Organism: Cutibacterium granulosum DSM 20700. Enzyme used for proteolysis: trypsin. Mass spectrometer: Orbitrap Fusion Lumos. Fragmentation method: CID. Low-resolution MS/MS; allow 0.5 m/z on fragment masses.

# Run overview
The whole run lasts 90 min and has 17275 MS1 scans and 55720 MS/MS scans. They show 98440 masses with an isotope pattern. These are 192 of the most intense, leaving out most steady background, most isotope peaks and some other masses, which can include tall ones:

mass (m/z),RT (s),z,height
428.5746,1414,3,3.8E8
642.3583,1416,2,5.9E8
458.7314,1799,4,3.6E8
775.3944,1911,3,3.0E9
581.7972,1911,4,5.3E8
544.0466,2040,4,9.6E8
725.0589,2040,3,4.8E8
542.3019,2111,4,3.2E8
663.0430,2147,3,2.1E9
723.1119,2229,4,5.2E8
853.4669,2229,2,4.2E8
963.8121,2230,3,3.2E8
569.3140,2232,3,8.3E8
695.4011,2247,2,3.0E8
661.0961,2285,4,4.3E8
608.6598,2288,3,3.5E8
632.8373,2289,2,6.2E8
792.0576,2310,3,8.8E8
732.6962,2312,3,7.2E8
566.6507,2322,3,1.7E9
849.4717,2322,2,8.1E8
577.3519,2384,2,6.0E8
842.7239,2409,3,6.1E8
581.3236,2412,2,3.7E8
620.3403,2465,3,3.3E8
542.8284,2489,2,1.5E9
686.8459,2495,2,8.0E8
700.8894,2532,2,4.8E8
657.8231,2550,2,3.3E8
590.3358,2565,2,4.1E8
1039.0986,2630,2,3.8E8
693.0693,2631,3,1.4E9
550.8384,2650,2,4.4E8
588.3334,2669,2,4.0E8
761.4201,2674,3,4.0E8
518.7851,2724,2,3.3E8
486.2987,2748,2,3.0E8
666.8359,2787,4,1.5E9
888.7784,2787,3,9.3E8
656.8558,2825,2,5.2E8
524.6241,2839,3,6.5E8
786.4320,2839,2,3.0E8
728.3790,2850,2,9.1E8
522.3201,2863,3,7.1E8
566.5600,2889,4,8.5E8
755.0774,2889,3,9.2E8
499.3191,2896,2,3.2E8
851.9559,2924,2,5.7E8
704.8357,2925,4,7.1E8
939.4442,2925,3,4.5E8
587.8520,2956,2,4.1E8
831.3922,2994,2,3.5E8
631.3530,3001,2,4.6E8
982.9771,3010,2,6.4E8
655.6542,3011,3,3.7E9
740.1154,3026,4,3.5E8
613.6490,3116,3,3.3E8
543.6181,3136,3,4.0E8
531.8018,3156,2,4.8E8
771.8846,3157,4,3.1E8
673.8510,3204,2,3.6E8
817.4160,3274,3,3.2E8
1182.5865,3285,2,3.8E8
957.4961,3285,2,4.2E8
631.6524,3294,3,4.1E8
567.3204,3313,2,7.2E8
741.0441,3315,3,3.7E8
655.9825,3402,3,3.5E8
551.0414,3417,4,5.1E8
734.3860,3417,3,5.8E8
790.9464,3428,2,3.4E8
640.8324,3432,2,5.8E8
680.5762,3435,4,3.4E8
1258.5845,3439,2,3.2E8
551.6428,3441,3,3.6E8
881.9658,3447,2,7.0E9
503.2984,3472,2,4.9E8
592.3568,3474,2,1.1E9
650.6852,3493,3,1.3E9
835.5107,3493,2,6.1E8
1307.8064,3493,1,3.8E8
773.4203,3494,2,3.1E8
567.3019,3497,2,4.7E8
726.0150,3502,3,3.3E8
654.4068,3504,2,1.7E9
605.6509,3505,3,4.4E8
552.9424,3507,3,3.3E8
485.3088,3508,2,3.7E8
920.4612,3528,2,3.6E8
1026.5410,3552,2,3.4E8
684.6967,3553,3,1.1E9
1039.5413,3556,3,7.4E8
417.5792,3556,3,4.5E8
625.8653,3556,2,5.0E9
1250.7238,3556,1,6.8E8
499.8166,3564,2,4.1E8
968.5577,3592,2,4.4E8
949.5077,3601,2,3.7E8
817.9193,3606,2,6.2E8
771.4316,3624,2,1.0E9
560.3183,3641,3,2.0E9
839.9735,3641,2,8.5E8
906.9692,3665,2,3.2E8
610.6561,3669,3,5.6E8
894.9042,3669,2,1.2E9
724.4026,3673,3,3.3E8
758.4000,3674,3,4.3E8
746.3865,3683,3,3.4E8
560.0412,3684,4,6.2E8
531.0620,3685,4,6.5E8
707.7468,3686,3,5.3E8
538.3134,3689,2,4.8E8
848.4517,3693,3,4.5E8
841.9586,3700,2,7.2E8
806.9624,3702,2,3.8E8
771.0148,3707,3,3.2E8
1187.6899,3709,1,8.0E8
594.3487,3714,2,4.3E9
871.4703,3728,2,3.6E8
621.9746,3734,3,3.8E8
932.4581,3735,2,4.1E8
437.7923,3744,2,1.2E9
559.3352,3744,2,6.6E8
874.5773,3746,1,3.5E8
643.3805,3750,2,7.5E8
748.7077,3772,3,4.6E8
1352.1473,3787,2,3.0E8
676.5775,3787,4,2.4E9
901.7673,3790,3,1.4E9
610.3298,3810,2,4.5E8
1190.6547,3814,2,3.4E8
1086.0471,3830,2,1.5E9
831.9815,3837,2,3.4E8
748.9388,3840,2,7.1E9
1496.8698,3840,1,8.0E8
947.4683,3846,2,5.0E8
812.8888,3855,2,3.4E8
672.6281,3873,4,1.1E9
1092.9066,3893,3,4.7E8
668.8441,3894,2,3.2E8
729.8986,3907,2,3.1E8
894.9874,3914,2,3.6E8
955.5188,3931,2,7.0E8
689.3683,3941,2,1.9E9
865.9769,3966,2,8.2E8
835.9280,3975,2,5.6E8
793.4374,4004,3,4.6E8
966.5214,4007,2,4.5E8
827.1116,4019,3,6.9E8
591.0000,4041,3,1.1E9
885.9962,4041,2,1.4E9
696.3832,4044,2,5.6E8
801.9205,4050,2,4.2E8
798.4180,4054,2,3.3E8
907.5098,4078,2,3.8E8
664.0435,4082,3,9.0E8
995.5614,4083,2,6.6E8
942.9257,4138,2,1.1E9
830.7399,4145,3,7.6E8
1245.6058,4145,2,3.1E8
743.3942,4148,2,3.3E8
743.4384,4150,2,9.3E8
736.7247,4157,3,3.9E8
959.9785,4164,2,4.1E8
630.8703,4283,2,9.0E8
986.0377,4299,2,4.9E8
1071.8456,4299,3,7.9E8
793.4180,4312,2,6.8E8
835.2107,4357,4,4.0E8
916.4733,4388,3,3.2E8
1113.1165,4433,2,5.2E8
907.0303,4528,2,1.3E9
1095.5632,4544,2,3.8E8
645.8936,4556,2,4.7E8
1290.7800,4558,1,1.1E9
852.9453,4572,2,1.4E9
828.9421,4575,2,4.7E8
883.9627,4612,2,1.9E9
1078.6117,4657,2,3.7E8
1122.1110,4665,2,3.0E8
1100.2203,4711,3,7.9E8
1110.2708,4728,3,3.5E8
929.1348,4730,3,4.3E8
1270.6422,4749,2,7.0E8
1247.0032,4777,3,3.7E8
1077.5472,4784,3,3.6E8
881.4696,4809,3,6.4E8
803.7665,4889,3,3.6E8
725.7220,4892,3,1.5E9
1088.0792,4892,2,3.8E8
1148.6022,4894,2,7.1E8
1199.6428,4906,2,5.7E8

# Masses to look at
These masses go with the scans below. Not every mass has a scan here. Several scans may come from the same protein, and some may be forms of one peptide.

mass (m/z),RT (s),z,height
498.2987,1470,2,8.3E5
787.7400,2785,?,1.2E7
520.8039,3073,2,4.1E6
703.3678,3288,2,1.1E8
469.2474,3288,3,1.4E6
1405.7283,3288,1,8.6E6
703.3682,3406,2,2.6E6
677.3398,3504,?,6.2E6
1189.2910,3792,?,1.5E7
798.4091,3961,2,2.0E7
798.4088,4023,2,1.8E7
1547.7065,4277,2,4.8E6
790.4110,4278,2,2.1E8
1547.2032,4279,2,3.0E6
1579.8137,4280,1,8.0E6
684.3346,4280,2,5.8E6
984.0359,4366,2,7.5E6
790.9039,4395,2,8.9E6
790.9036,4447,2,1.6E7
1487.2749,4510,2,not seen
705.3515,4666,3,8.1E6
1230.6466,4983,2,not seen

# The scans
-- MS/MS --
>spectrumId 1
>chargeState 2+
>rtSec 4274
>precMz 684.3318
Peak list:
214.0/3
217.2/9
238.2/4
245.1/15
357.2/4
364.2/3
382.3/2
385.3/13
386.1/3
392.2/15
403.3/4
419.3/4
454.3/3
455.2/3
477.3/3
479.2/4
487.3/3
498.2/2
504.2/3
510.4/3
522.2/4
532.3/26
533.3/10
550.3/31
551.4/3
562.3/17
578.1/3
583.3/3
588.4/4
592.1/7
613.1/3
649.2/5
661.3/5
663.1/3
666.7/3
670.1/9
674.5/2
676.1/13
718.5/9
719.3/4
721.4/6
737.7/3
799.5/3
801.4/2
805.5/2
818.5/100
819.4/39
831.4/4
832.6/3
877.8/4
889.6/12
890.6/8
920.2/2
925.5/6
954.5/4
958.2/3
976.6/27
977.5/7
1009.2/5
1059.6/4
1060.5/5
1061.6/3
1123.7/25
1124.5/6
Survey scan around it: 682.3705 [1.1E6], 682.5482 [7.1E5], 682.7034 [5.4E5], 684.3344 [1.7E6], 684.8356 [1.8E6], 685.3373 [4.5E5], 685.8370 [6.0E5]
Interpretation: PFFSAPGNMMLR [99%]
From: Dihydroorotate dehydrogenase 2 (H641_03812, U1FC64)
Peak annotations:
ion	m/z
a2	217.2
b2	245.1
a3	364.2
b3	392.2
y3	419.3
b4	479.2
b5-18 or y4-18	532.3
y4 or b5	550.3
y10^2	562.3
prec-17^2	676.1
y6	721.4
y7	818.5
y7 13C	819.4
y8	889.6
y8 13C	890.6
y9	976.6
y9 13C	977.5
y10	1123.7

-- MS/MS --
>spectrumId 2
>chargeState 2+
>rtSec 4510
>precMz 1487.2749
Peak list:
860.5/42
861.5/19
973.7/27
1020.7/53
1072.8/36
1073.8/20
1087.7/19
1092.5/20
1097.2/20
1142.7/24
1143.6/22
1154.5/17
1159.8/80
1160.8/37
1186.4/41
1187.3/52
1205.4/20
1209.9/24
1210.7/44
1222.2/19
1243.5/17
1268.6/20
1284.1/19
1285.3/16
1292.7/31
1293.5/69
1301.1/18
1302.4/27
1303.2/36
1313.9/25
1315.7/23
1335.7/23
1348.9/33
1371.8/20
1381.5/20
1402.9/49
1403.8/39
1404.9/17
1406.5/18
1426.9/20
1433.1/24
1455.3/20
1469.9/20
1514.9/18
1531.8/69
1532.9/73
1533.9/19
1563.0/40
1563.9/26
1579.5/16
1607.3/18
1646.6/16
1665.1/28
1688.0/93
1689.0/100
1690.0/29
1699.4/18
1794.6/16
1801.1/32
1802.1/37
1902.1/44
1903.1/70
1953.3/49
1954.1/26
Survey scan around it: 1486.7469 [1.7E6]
Interpretation: FLQPDIDIETLGVESGVWLSNKVEQR as its M+1 isotope [98%]
From: Dihydroorotate dehydrogenase 2 (H641_03812, U1FC64)
Peak annotations:
ion	m/z
y7	860.5
y7 13C	861.5
y8	973.7
y19^2	1072.8
y9-17	1142.7
y9-17 13C	1143.6
y9	1159.8
y9 13C	1160.8
y23^2	1292.7
y11	1315.7
y12	1402.9
y12 13C	1403.8
y13-17	1514.9
y13	1531.8
y13 13C	1532.9
y15	1688.0
y15 13C	1689.0
y16	1801.1
y16 13C	1802.1
y17	1902.1

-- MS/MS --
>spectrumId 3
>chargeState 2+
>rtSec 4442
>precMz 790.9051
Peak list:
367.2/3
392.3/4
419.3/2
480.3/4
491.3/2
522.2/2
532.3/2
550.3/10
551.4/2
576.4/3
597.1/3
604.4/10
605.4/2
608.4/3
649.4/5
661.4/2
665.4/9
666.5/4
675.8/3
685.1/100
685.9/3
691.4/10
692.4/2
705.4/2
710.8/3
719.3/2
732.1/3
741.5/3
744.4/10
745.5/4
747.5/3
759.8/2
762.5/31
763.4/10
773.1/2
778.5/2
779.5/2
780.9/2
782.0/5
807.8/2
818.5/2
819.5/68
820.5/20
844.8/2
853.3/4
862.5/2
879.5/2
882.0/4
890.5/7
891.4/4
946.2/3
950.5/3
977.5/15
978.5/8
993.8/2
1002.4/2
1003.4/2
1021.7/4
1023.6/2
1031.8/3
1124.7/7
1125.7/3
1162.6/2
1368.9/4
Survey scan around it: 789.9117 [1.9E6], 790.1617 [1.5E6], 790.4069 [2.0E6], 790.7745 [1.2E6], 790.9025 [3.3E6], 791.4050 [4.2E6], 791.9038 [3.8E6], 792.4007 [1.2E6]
Interpretation: VLPFFSAPGN[+0.9840]MMLR [98%]
From: Dihydroorotate dehydrogenase 2 (H641_03812, U1FC64)
Peak annotations:
ion	m/z
y3	419.3
y4-18	532.3
y4	550.3
y4 13C	551.4
a5	576.4
b5	604.4
b5 13C	605.4
y5	665.4
y5 13C	666.5
y12^2	685.1
b6	691.4
b6 13C	692.4
y6-17	705.4
y13^2	741.5
b7-18	744.4
b7-18 13C	745.5
b7	762.5
b7 13C	763.4
prec-18^2	782.0
y7	819.5
y7 13C	820.5
y8	890.5
y8 13C	891.4
y9	977.5
y9 13C	978.5
y10	1124.7
y10 13C	1125.7
b11	1162.6

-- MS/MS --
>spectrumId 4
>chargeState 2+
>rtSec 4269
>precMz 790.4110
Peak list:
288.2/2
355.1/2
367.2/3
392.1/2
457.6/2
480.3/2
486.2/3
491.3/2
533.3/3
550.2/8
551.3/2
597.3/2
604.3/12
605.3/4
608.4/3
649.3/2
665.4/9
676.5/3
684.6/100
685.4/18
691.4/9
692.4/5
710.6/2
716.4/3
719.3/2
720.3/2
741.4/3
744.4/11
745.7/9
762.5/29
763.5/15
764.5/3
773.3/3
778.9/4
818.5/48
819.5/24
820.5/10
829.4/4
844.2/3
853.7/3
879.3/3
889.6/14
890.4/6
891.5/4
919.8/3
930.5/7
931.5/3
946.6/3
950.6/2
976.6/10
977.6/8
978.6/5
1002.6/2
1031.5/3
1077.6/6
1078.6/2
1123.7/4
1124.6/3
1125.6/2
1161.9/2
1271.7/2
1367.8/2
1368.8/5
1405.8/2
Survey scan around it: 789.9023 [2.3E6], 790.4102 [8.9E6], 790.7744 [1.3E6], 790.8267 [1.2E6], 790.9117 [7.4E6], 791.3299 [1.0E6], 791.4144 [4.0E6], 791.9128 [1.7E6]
Against scan 3, the neutral mass is about 0.99 Da lighter. The peaks in common include that scan's b5, b6, b7, y4 and y12^2.
Interpretation: VLPFFSAPGNMMLR [99%]
From: Dihydroorotate dehydrogenase 2 (H641_03812, U1FC64)
Peak annotations:
ion	m/z
y2	288.2
y4-17	533.3
y4	550.2
y4 13C	551.3
b5	604.3
b5 13C	605.3
y12^2	684.6
b6	691.4
b7-18	744.4
b7	762.5
b7 13C	763.5
y7	818.5
y7 13C	819.5
y8	889.6
y8 13C	890.4
y9	976.6
a10	1002.6
y10	1123.7
y10 13C	1124.6
y12	1367.8
b13	1405.8

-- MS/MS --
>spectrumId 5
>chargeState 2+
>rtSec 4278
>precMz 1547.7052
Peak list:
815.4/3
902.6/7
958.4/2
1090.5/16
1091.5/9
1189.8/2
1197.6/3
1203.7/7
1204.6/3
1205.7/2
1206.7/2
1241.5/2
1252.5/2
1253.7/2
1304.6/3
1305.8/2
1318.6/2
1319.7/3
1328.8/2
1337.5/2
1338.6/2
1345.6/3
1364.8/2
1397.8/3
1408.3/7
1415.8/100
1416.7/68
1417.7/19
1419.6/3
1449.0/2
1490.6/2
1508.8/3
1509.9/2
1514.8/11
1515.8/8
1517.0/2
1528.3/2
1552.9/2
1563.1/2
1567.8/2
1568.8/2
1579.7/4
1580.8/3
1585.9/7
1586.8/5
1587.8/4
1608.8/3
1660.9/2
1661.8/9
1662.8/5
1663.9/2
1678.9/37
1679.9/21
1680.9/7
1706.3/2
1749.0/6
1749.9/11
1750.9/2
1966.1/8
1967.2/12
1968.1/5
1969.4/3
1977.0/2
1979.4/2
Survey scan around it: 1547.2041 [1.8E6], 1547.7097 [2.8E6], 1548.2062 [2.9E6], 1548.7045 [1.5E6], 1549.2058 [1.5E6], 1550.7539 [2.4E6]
Interpretation: MQDAGAAALEC[+57.0215]NIYAVPDIGMSGPEIEDR as its M+1 isotope [90%]
From: Dihydroorotate dehydrogenase 2 (H641_03812, U1FC64)
Peak annotations:
ion	m/z
y7	815.4
y8	902.6
y10	1090.5
y10 13C	1091.5
y21^2	1189.8
y11	1203.7
y12	1318.6
b13-17	1328.8
b13	1345.6
y13-18	1397.8
y13	1415.8
y13 13C	1416.7
b14	1508.8
b14 13C	1509.9
y14	1514.8
y14 13C	1515.8
y15-18	1567.8
b15	1579.7
b15 13C	1580.8
y15	1585.9
y15 13C	1586.8
b16-18	1660.9
b16-17	1661.8
b16-17 13C	1662.8
b16	1678.9
b16 13C	1679.9
y16	1749.0

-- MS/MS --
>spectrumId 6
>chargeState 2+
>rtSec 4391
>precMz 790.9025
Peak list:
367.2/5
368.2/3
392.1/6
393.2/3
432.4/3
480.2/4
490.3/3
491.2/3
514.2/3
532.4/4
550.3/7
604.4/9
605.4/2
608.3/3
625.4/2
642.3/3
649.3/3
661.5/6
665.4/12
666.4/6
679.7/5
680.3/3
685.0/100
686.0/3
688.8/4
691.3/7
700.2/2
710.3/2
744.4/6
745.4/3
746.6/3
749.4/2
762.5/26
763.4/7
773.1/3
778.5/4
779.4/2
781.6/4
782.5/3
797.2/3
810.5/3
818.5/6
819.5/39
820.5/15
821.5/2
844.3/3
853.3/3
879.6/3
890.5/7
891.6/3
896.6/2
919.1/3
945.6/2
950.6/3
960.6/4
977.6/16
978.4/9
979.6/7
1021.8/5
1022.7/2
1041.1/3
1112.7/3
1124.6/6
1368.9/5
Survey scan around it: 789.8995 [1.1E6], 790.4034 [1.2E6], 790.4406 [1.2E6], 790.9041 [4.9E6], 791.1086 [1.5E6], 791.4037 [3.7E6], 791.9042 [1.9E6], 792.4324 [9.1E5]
The same precursor as scan 3. Shared peaks include scan 3's b7, y4, y5, y7, y8, y9, y10 and y12^2.
Interpretation: VLPFFSAPGN[+0.9840]MMLR [98%]
From: Dihydroorotate dehydrogenase 2 (H641_03812, U1FC64)
Peak annotations:
ion	m/z
y4	550.3
b5	604.4
b5 13C	605.4
y5	665.4
y5 13C	666.4
y12^2	685.0
b6	691.3
b7-18	744.4
b7-18 13C	745.4
b7	762.5
b7 13C	763.4
y7	819.5
y7 13C	820.5
y8	890.5
y8 13C	891.6
y9	977.6
y9 13C	978.4
y10	1124.6

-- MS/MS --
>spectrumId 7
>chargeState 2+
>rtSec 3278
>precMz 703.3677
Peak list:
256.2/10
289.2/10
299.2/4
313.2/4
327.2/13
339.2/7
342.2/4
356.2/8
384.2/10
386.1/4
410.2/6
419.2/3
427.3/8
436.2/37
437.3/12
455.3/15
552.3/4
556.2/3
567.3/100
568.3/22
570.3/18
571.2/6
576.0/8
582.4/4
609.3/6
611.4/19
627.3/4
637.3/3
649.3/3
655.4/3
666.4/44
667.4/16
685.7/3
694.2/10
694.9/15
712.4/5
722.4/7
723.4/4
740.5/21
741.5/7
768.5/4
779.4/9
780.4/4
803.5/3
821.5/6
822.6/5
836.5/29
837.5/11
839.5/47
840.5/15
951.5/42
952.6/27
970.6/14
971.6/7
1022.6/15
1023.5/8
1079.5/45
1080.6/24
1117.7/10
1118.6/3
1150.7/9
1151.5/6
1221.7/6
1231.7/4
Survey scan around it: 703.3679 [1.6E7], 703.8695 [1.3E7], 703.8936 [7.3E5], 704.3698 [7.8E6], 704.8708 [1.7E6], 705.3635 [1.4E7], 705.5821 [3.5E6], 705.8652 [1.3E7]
Interpretation: LAAAGADGLVMFNR [99%]
From: Dihydroorotate dehydrogenase 2 (H641_03812, U1FC64)
Peak annotations:
ion	m/z
b3	256.2
y2	289.2
a4	299.2
b4	327.2
a5	356.2
b5	384.2
a6	427.3
y3	436.2
b6	455.3
b7-18	552.3
y4	567.3
y4 13C	568.3
b7	570.3
b7 13C	571.2
y11^2	576.0
b8-18	609.3
y12^2	611.4
b8	627.3
y5-17	649.3
y5	666.4
y5 13C	667.4
prec-18^2	694.2
a9	712.4
b9-18	722.4
b9	740.5
b9 13C	741.5
y6	779.4
y6 13C	780.4
b10-18	821.5
y7	836.5
y7 13C	837.5
b10	839.5
b10 13C	840.5
y8	951.5
y8 13C	952.6
b11	970.6
b11 13C	971.6
y9	1022.6
y9 13C	1023.5
y10	1079.5
y10 13C	1080.6
y11	1150.7
y11 13C	1151.5
y12	1221.7
b13	1231.7

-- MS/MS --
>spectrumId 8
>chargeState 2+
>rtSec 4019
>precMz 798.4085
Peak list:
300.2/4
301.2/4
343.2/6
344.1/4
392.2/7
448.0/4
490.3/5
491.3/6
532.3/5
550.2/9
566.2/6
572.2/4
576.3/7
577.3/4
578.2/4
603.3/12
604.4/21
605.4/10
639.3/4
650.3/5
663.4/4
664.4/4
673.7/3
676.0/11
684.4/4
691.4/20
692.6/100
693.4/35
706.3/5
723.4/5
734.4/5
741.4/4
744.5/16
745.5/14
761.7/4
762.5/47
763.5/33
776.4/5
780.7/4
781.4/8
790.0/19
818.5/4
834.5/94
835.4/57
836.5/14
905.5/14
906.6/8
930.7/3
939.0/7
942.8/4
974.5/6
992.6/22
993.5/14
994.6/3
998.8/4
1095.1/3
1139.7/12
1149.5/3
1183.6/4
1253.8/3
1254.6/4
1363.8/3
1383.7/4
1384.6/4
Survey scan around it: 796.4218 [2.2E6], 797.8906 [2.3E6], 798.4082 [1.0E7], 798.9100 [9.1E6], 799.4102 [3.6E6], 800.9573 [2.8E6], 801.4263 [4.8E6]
Interpretation: VLPFFSAPGNMM[+15.9949]LR [45%]; alternatively VLPFFSAPGNM[+15.9949]MLR [45%]
From: Dihydroorotate dehydrogenase 2 (H641_03812, U1FC64)
Peak annotations for the first candidate:
ion	m/z
y4	566.2
b5	604.4
b5 13C	605.4
b6	691.4
y12^2	692.6
b7-18	744.5
b7	762.5
y7	834.5
y7 13C	835.4
y8	905.5
y8 13C	906.6
y9-18	974.5
y9	992.6
y9 13C	993.5
y10	1139.7
y12	1383.7
y12 13C	1384.6

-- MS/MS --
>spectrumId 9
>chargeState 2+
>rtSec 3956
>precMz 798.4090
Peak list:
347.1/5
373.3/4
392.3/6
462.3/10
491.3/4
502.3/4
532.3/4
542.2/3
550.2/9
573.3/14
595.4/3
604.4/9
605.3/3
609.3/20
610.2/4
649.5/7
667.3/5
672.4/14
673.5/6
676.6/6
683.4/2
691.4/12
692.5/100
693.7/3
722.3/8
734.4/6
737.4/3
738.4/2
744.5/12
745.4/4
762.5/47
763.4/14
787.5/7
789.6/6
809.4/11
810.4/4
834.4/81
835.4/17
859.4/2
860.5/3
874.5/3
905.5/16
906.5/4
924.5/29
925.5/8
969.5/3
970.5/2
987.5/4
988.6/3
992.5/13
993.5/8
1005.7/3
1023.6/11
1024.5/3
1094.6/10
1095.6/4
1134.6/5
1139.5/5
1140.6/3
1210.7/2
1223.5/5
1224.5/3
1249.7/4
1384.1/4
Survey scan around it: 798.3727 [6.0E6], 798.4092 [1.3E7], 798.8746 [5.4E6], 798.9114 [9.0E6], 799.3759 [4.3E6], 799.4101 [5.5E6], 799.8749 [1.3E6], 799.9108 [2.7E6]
Interpretation: VLPFFSAPGNM[+15.9949]MLR [50%]; alternatively VLPFFSAPGNMM[+15.9949]LR [40%]
From: Dihydroorotate dehydrogenase 2 (H641_03812, U1FC64)
Peak annotations for the first candidate:
ion	m/z
b5	604.4
b5 13C	605.3
b6	691.4
y12^2	692.5
y6	737.4
b7-18	744.5
b7-18 13C	745.4
b7	762.5
b7 13C	763.4
y7	834.4
y7 13C	835.4
b8	859.4
y8	905.5
y8 13C	906.5
y9	992.5
y9 13C	993.5
y10	1139.5
y10 13C	1140.6

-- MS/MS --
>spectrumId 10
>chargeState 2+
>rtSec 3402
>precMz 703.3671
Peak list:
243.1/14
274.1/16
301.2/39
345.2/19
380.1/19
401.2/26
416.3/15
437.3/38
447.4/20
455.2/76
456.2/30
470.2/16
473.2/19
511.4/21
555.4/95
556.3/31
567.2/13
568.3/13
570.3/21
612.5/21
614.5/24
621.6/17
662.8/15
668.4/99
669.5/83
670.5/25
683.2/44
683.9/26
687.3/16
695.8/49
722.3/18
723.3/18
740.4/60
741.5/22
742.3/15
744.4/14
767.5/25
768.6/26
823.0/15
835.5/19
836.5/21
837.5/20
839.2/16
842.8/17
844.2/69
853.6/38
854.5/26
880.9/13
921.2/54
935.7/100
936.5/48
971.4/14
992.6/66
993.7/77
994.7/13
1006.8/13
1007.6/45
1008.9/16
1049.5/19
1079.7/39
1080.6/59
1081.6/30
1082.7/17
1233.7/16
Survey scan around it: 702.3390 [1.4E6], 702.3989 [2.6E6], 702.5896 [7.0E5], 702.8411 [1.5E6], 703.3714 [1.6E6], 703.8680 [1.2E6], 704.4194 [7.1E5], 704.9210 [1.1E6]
The same precursor as scan 7, but 2 min later. Recurring here: scan 7's b6, b7, b9, y4, y7 and y10.
Interpretation: LAAAGADGLVMFNR [90%]
From: Dihydroorotate dehydrogenase 2 (H641_03812, U1FC64)
Peak annotations:
ion	m/z
b6-18	437.3
b6	455.2
b6 13C	456.2
y4	567.2
b7	570.3
b9-18	722.3
b9	740.4
b9 13C	741.5
y7	836.5
y10	1079.7

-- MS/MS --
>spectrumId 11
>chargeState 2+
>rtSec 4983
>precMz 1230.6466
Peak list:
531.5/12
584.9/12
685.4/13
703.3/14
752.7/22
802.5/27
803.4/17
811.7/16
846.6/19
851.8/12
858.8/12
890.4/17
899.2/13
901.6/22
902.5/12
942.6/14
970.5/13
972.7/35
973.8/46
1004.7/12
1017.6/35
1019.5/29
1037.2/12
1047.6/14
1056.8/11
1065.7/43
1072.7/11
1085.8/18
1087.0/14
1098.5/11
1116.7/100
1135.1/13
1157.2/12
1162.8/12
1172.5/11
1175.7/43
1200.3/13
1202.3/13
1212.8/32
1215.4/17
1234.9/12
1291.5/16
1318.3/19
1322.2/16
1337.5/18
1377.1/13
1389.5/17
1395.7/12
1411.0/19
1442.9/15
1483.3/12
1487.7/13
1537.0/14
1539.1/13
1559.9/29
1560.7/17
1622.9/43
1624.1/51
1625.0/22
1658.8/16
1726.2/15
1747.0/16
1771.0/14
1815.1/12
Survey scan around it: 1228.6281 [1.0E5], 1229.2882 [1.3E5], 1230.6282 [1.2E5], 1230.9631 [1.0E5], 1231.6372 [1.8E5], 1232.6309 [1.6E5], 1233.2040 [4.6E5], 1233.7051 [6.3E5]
Interpretation: FLQPDIDIETLGVESGVWLSNK [90%]
From: Dihydroorotate dehydrogenase 2 (H641_03812, U1FC64)
Peak annotations:
ion	m/z
y7	803.4
y8	890.4
b8	942.6
y9	1019.5
y21^2	1157.2
b10	1172.5
y11	1175.7
y16	1747.0

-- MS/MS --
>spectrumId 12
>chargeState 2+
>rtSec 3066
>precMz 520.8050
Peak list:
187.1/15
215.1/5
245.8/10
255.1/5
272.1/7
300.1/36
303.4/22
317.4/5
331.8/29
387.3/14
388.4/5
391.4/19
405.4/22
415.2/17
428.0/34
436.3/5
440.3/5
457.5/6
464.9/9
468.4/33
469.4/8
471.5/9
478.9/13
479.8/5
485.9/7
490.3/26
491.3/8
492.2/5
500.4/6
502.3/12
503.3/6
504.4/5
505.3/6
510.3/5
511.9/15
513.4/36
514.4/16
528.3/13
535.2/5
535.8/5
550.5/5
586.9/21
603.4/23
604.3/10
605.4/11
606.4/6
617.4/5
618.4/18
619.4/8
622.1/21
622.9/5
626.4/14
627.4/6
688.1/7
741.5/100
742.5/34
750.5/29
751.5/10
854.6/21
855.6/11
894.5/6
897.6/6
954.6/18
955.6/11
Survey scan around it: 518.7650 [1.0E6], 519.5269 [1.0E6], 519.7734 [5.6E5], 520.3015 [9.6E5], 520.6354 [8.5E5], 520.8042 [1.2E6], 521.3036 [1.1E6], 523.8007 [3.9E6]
Interpretation: DAIDIPVAVK [99%]
From: Dihydroorotate dehydrogenase 2 (H641_03812, U1FC64)
Peak annotations:
ion	m/z
b2	187.1
a3	272.1
b3	300.1
a4	387.3
b4	415.2
y8^2	428.0
a5	500.4
b5-18	510.3
prec-18^2	511.9
y5	513.4
y5 13C	514.4
b5	528.3
y6	626.4
y6 13C	627.4
y7	741.5
y7 13C	742.5
y8	854.6
y8 13C	855.6
b9	894.5

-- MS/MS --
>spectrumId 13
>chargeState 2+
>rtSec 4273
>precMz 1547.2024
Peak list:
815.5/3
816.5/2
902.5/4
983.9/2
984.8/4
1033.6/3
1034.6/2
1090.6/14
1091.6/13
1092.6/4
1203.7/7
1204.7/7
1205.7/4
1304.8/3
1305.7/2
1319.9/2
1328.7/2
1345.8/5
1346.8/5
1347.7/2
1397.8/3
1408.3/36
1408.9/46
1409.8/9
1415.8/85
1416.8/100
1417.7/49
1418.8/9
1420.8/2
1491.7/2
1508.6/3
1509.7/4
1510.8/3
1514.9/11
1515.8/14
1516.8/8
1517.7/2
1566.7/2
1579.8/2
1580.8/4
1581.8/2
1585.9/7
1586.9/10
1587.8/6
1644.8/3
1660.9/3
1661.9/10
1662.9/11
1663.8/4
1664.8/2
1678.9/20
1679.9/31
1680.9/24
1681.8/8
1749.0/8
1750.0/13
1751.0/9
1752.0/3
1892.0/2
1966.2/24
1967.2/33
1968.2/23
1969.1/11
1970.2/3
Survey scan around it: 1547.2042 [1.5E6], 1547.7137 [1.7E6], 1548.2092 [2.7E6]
Interpretation: MQDAGAAALEC[+57.0215]NIYAVPDIGMSGPEIEDR [90%]
From: Dihydroorotate dehydrogenase 2 (H641_03812, U1FC64)
Peak annotations:
ion	m/z
y7	815.5
y8	902.5
y9	1033.6
y10	1090.6
y11	1203.7
b13-17	1328.7
b13	1345.8
b13 13C	1346.8
y13-18	1397.8
y27-18^2	1408.9
y13	1415.8
b14-17	1491.7
b14	1508.6
y14	1514.9
b15	1579.8
y15	1585.9
b16-18	1660.9
b16-17	1661.9
b16-17 13C	1662.9
b16	1678.9
y16	1749.0

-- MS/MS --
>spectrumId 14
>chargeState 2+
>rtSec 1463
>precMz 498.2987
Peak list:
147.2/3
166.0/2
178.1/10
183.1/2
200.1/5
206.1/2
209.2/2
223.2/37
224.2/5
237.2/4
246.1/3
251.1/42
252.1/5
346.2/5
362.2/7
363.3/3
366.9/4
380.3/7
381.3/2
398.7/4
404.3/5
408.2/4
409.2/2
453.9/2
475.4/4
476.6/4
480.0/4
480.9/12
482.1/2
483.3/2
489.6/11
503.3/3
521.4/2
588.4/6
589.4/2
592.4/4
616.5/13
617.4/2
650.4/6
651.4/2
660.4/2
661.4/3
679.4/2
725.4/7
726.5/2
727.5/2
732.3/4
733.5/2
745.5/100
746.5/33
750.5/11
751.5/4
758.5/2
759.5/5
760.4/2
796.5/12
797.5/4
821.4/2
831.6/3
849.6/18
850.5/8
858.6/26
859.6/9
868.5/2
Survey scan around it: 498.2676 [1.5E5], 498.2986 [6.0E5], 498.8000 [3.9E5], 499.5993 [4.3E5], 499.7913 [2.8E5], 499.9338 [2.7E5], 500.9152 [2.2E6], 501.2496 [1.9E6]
Interpretation: HIEIVSAVK [99%]
From: Dihydroorotate dehydrogenase 2 (H641_03812, U1FC64)
Peak annotations:
ion	m/z
y1	147.2
a2	223.2
y2	246.1
b2	251.1
b3-18	362.2
b3	380.3
b3 13C	381.3
y4	404.3
b4-18	475.4
prec-18^2	489.6
y5	503.3
b5	592.4
y6	616.5
y6 13C	617.4
b6-18	661.4
b6	679.4
y7-18	727.5
y7	745.5
y7 13C	746.5
b7	750.5
b7 13C	751.5
b8-18	831.6
b8	849.6
b8 13C	850.5
y8	858.6
y8 13C	859.6

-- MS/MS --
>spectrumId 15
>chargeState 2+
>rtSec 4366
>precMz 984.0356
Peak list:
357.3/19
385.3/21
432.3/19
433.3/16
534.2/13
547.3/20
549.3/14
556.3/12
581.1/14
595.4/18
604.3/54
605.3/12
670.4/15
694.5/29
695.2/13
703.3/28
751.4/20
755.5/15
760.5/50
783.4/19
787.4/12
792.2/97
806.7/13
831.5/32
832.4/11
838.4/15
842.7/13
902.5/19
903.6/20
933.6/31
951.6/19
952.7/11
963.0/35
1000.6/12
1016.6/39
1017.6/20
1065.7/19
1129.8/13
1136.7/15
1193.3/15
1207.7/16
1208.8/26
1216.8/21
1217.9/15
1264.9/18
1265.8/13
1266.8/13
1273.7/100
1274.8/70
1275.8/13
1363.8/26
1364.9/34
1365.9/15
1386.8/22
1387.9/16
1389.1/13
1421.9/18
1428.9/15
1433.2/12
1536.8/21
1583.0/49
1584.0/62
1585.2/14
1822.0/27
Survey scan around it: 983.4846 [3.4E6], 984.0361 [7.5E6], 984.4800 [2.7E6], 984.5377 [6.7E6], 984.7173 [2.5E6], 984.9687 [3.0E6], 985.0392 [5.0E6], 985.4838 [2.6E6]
Interpretation: AVDVPVIGSLNAAGVGN[+0.9840]WVK [95%]
From: Dihydroorotate dehydrogenase 2 (H641_03812, U1FC64)
Peak annotations:
ion	m/z
a4	357.3
b4	385.3
y3	432.3
y4	547.3
y5	604.3
y5 13C	605.3
b7	694.5
y6	703.3
b8	751.4
y7	760.5
y16^2	792.2
y8	831.5
y8 13C	832.4
b9	838.4
y9	902.5
b10-18	933.6
b10	951.6
b10 13C	952.7
y10	1016.6
y10 13C	1017.6
b11	1065.7
y11	1129.8
b12	1136.7
b13	1207.7
y12	1216.8
y12 13C	1217.9
b14	1264.9
b14 13C	1265.8
y13	1273.7
y13 13C	1274.8
b15	1363.8
y14	1386.8
y14 13C	1387.9
y16	1583.0

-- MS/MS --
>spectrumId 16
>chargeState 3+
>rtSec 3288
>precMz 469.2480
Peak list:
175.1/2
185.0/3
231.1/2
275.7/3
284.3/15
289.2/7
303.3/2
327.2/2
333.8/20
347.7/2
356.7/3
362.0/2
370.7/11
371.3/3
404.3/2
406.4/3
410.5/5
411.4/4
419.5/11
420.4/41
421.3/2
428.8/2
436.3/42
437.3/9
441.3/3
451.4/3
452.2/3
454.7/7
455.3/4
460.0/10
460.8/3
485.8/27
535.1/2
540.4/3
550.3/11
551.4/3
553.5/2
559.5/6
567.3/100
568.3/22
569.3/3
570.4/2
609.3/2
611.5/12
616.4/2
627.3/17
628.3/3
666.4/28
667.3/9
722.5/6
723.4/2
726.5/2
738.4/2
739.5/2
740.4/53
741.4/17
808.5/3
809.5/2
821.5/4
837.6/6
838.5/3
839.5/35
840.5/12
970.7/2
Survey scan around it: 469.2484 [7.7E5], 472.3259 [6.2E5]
Same neutral mass as scan 7, in a different charge state and at about the same time. The peaks in common include scan 7's b9, b10, b11, y2, y3, y4, y5 and y12^2.
Interpretation: LAAAGADGLVMFNR [99%]
From: Dihydroorotate dehydrogenase 2 (H641_03812, U1FC64)
Peak annotations:
ion	m/z
y1	175.1
b2	185.0
y4^2	284.3
y2	289.2
b4	327.2
y5^2	333.8
b9^2	370.7
b10^2	420.4
y3	436.3
b6	455.3
b11^2	485.8
y10^2	540.4
b12-18^2 or y4-17	550.3
b12^2	559.5
y4	567.3
y4 13C	568.3
b7	570.4
y12^2	611.5
b8	627.3
b8 13C	628.3
y5	666.4
y5 13C	667.3
b9-18	722.5
b9-18 13C	723.4
b9	740.4
b9 13C	741.4
b10-18	821.5
b10	839.5
b10 13C	840.5
b11	970.7

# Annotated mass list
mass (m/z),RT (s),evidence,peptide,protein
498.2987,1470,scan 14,HIEIVSAVK,Dihydroorotate dehydrogenase 2 (U1FC64)
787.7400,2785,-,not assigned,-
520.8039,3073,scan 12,DAIDIPVAVK,Dihydroorotate dehydrogenase 2 (U1FC64)
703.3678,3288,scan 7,LAAAGADGLVMFNR,Dihydroorotate dehydrogenase 2 (U1FC64)
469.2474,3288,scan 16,LAAAGADGLVMFNR,Dihydroorotate dehydrogenase 2 (U1FC64)
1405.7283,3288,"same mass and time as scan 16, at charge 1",LAAAGADGLVMFNR,Dihydroorotate dehydrogenase 2 (U1FC64)
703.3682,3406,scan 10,LAAAGADGLVMFNR,Dihydroorotate dehydrogenase 2 (U1FC64)
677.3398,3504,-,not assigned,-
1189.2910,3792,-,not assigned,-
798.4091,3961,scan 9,VLPFFSAPGNM[+15.9949]MLR (site uncertain),Dihydroorotate dehydrogenase 2 (U1FC64)
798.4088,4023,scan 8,VLPFFSAPGNMM[+15.9949]LR (site uncertain),Dihydroorotate dehydrogenase 2 (U1FC64)
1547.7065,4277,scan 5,MQDAGAAALEC[+57.0215]NIYAVPDIGMSGPEIEDR as its M+1 isotope,Dihydroorotate dehydrogenase 2 (U1FC64)
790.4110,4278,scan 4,VLPFFSAPGNMMLR,Dihydroorotate dehydrogenase 2 (U1FC64)
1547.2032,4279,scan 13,MQDAGAAALEC[+57.0215]NIYAVPDIGMSGPEIEDR,Dihydroorotate dehydrogenase 2 (U1FC64)
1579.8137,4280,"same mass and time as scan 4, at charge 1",VLPFFSAPGNMMLR,Dihydroorotate dehydrogenase 2 (U1FC64)
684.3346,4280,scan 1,PFFSAPGNMMLR,Dihydroorotate dehydrogenase 2 (U1FC64)
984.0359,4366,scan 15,AVDVPVIGSLNAAGVGN[+0.9840]WVK,Dihydroorotate dehydrogenase 2 (U1FC64)
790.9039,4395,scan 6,VLPFFSAPGN[+0.9840]MMLR,Dihydroorotate dehydrogenase 2 (U1FC64)
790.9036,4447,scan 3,VLPFFSAPGN[+0.9840]MMLR,Dihydroorotate dehydrogenase 2 (U1FC64)
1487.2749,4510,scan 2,FLQPDIDIETLGVESGVWLSNKVEQR as its M+1 isotope,Dihydroorotate dehydrogenase 2 (U1FC64)
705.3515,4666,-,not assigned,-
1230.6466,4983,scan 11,FLQPDIDIETLGVESGVWLSNK,Dihydroorotate dehydrogenase 2 (U1FC64)

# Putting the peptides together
- Scans 1, 2, 3, 4, 5, 6, 7, 8, 9, 10, 11, 12, 13, 14, 15 and 16: 9 peptides of Dihydroorotate dehydrogenase 2 (H641_03812, U1FC64). These scans cover residues 102-121 and 126-227 of its 337 residues.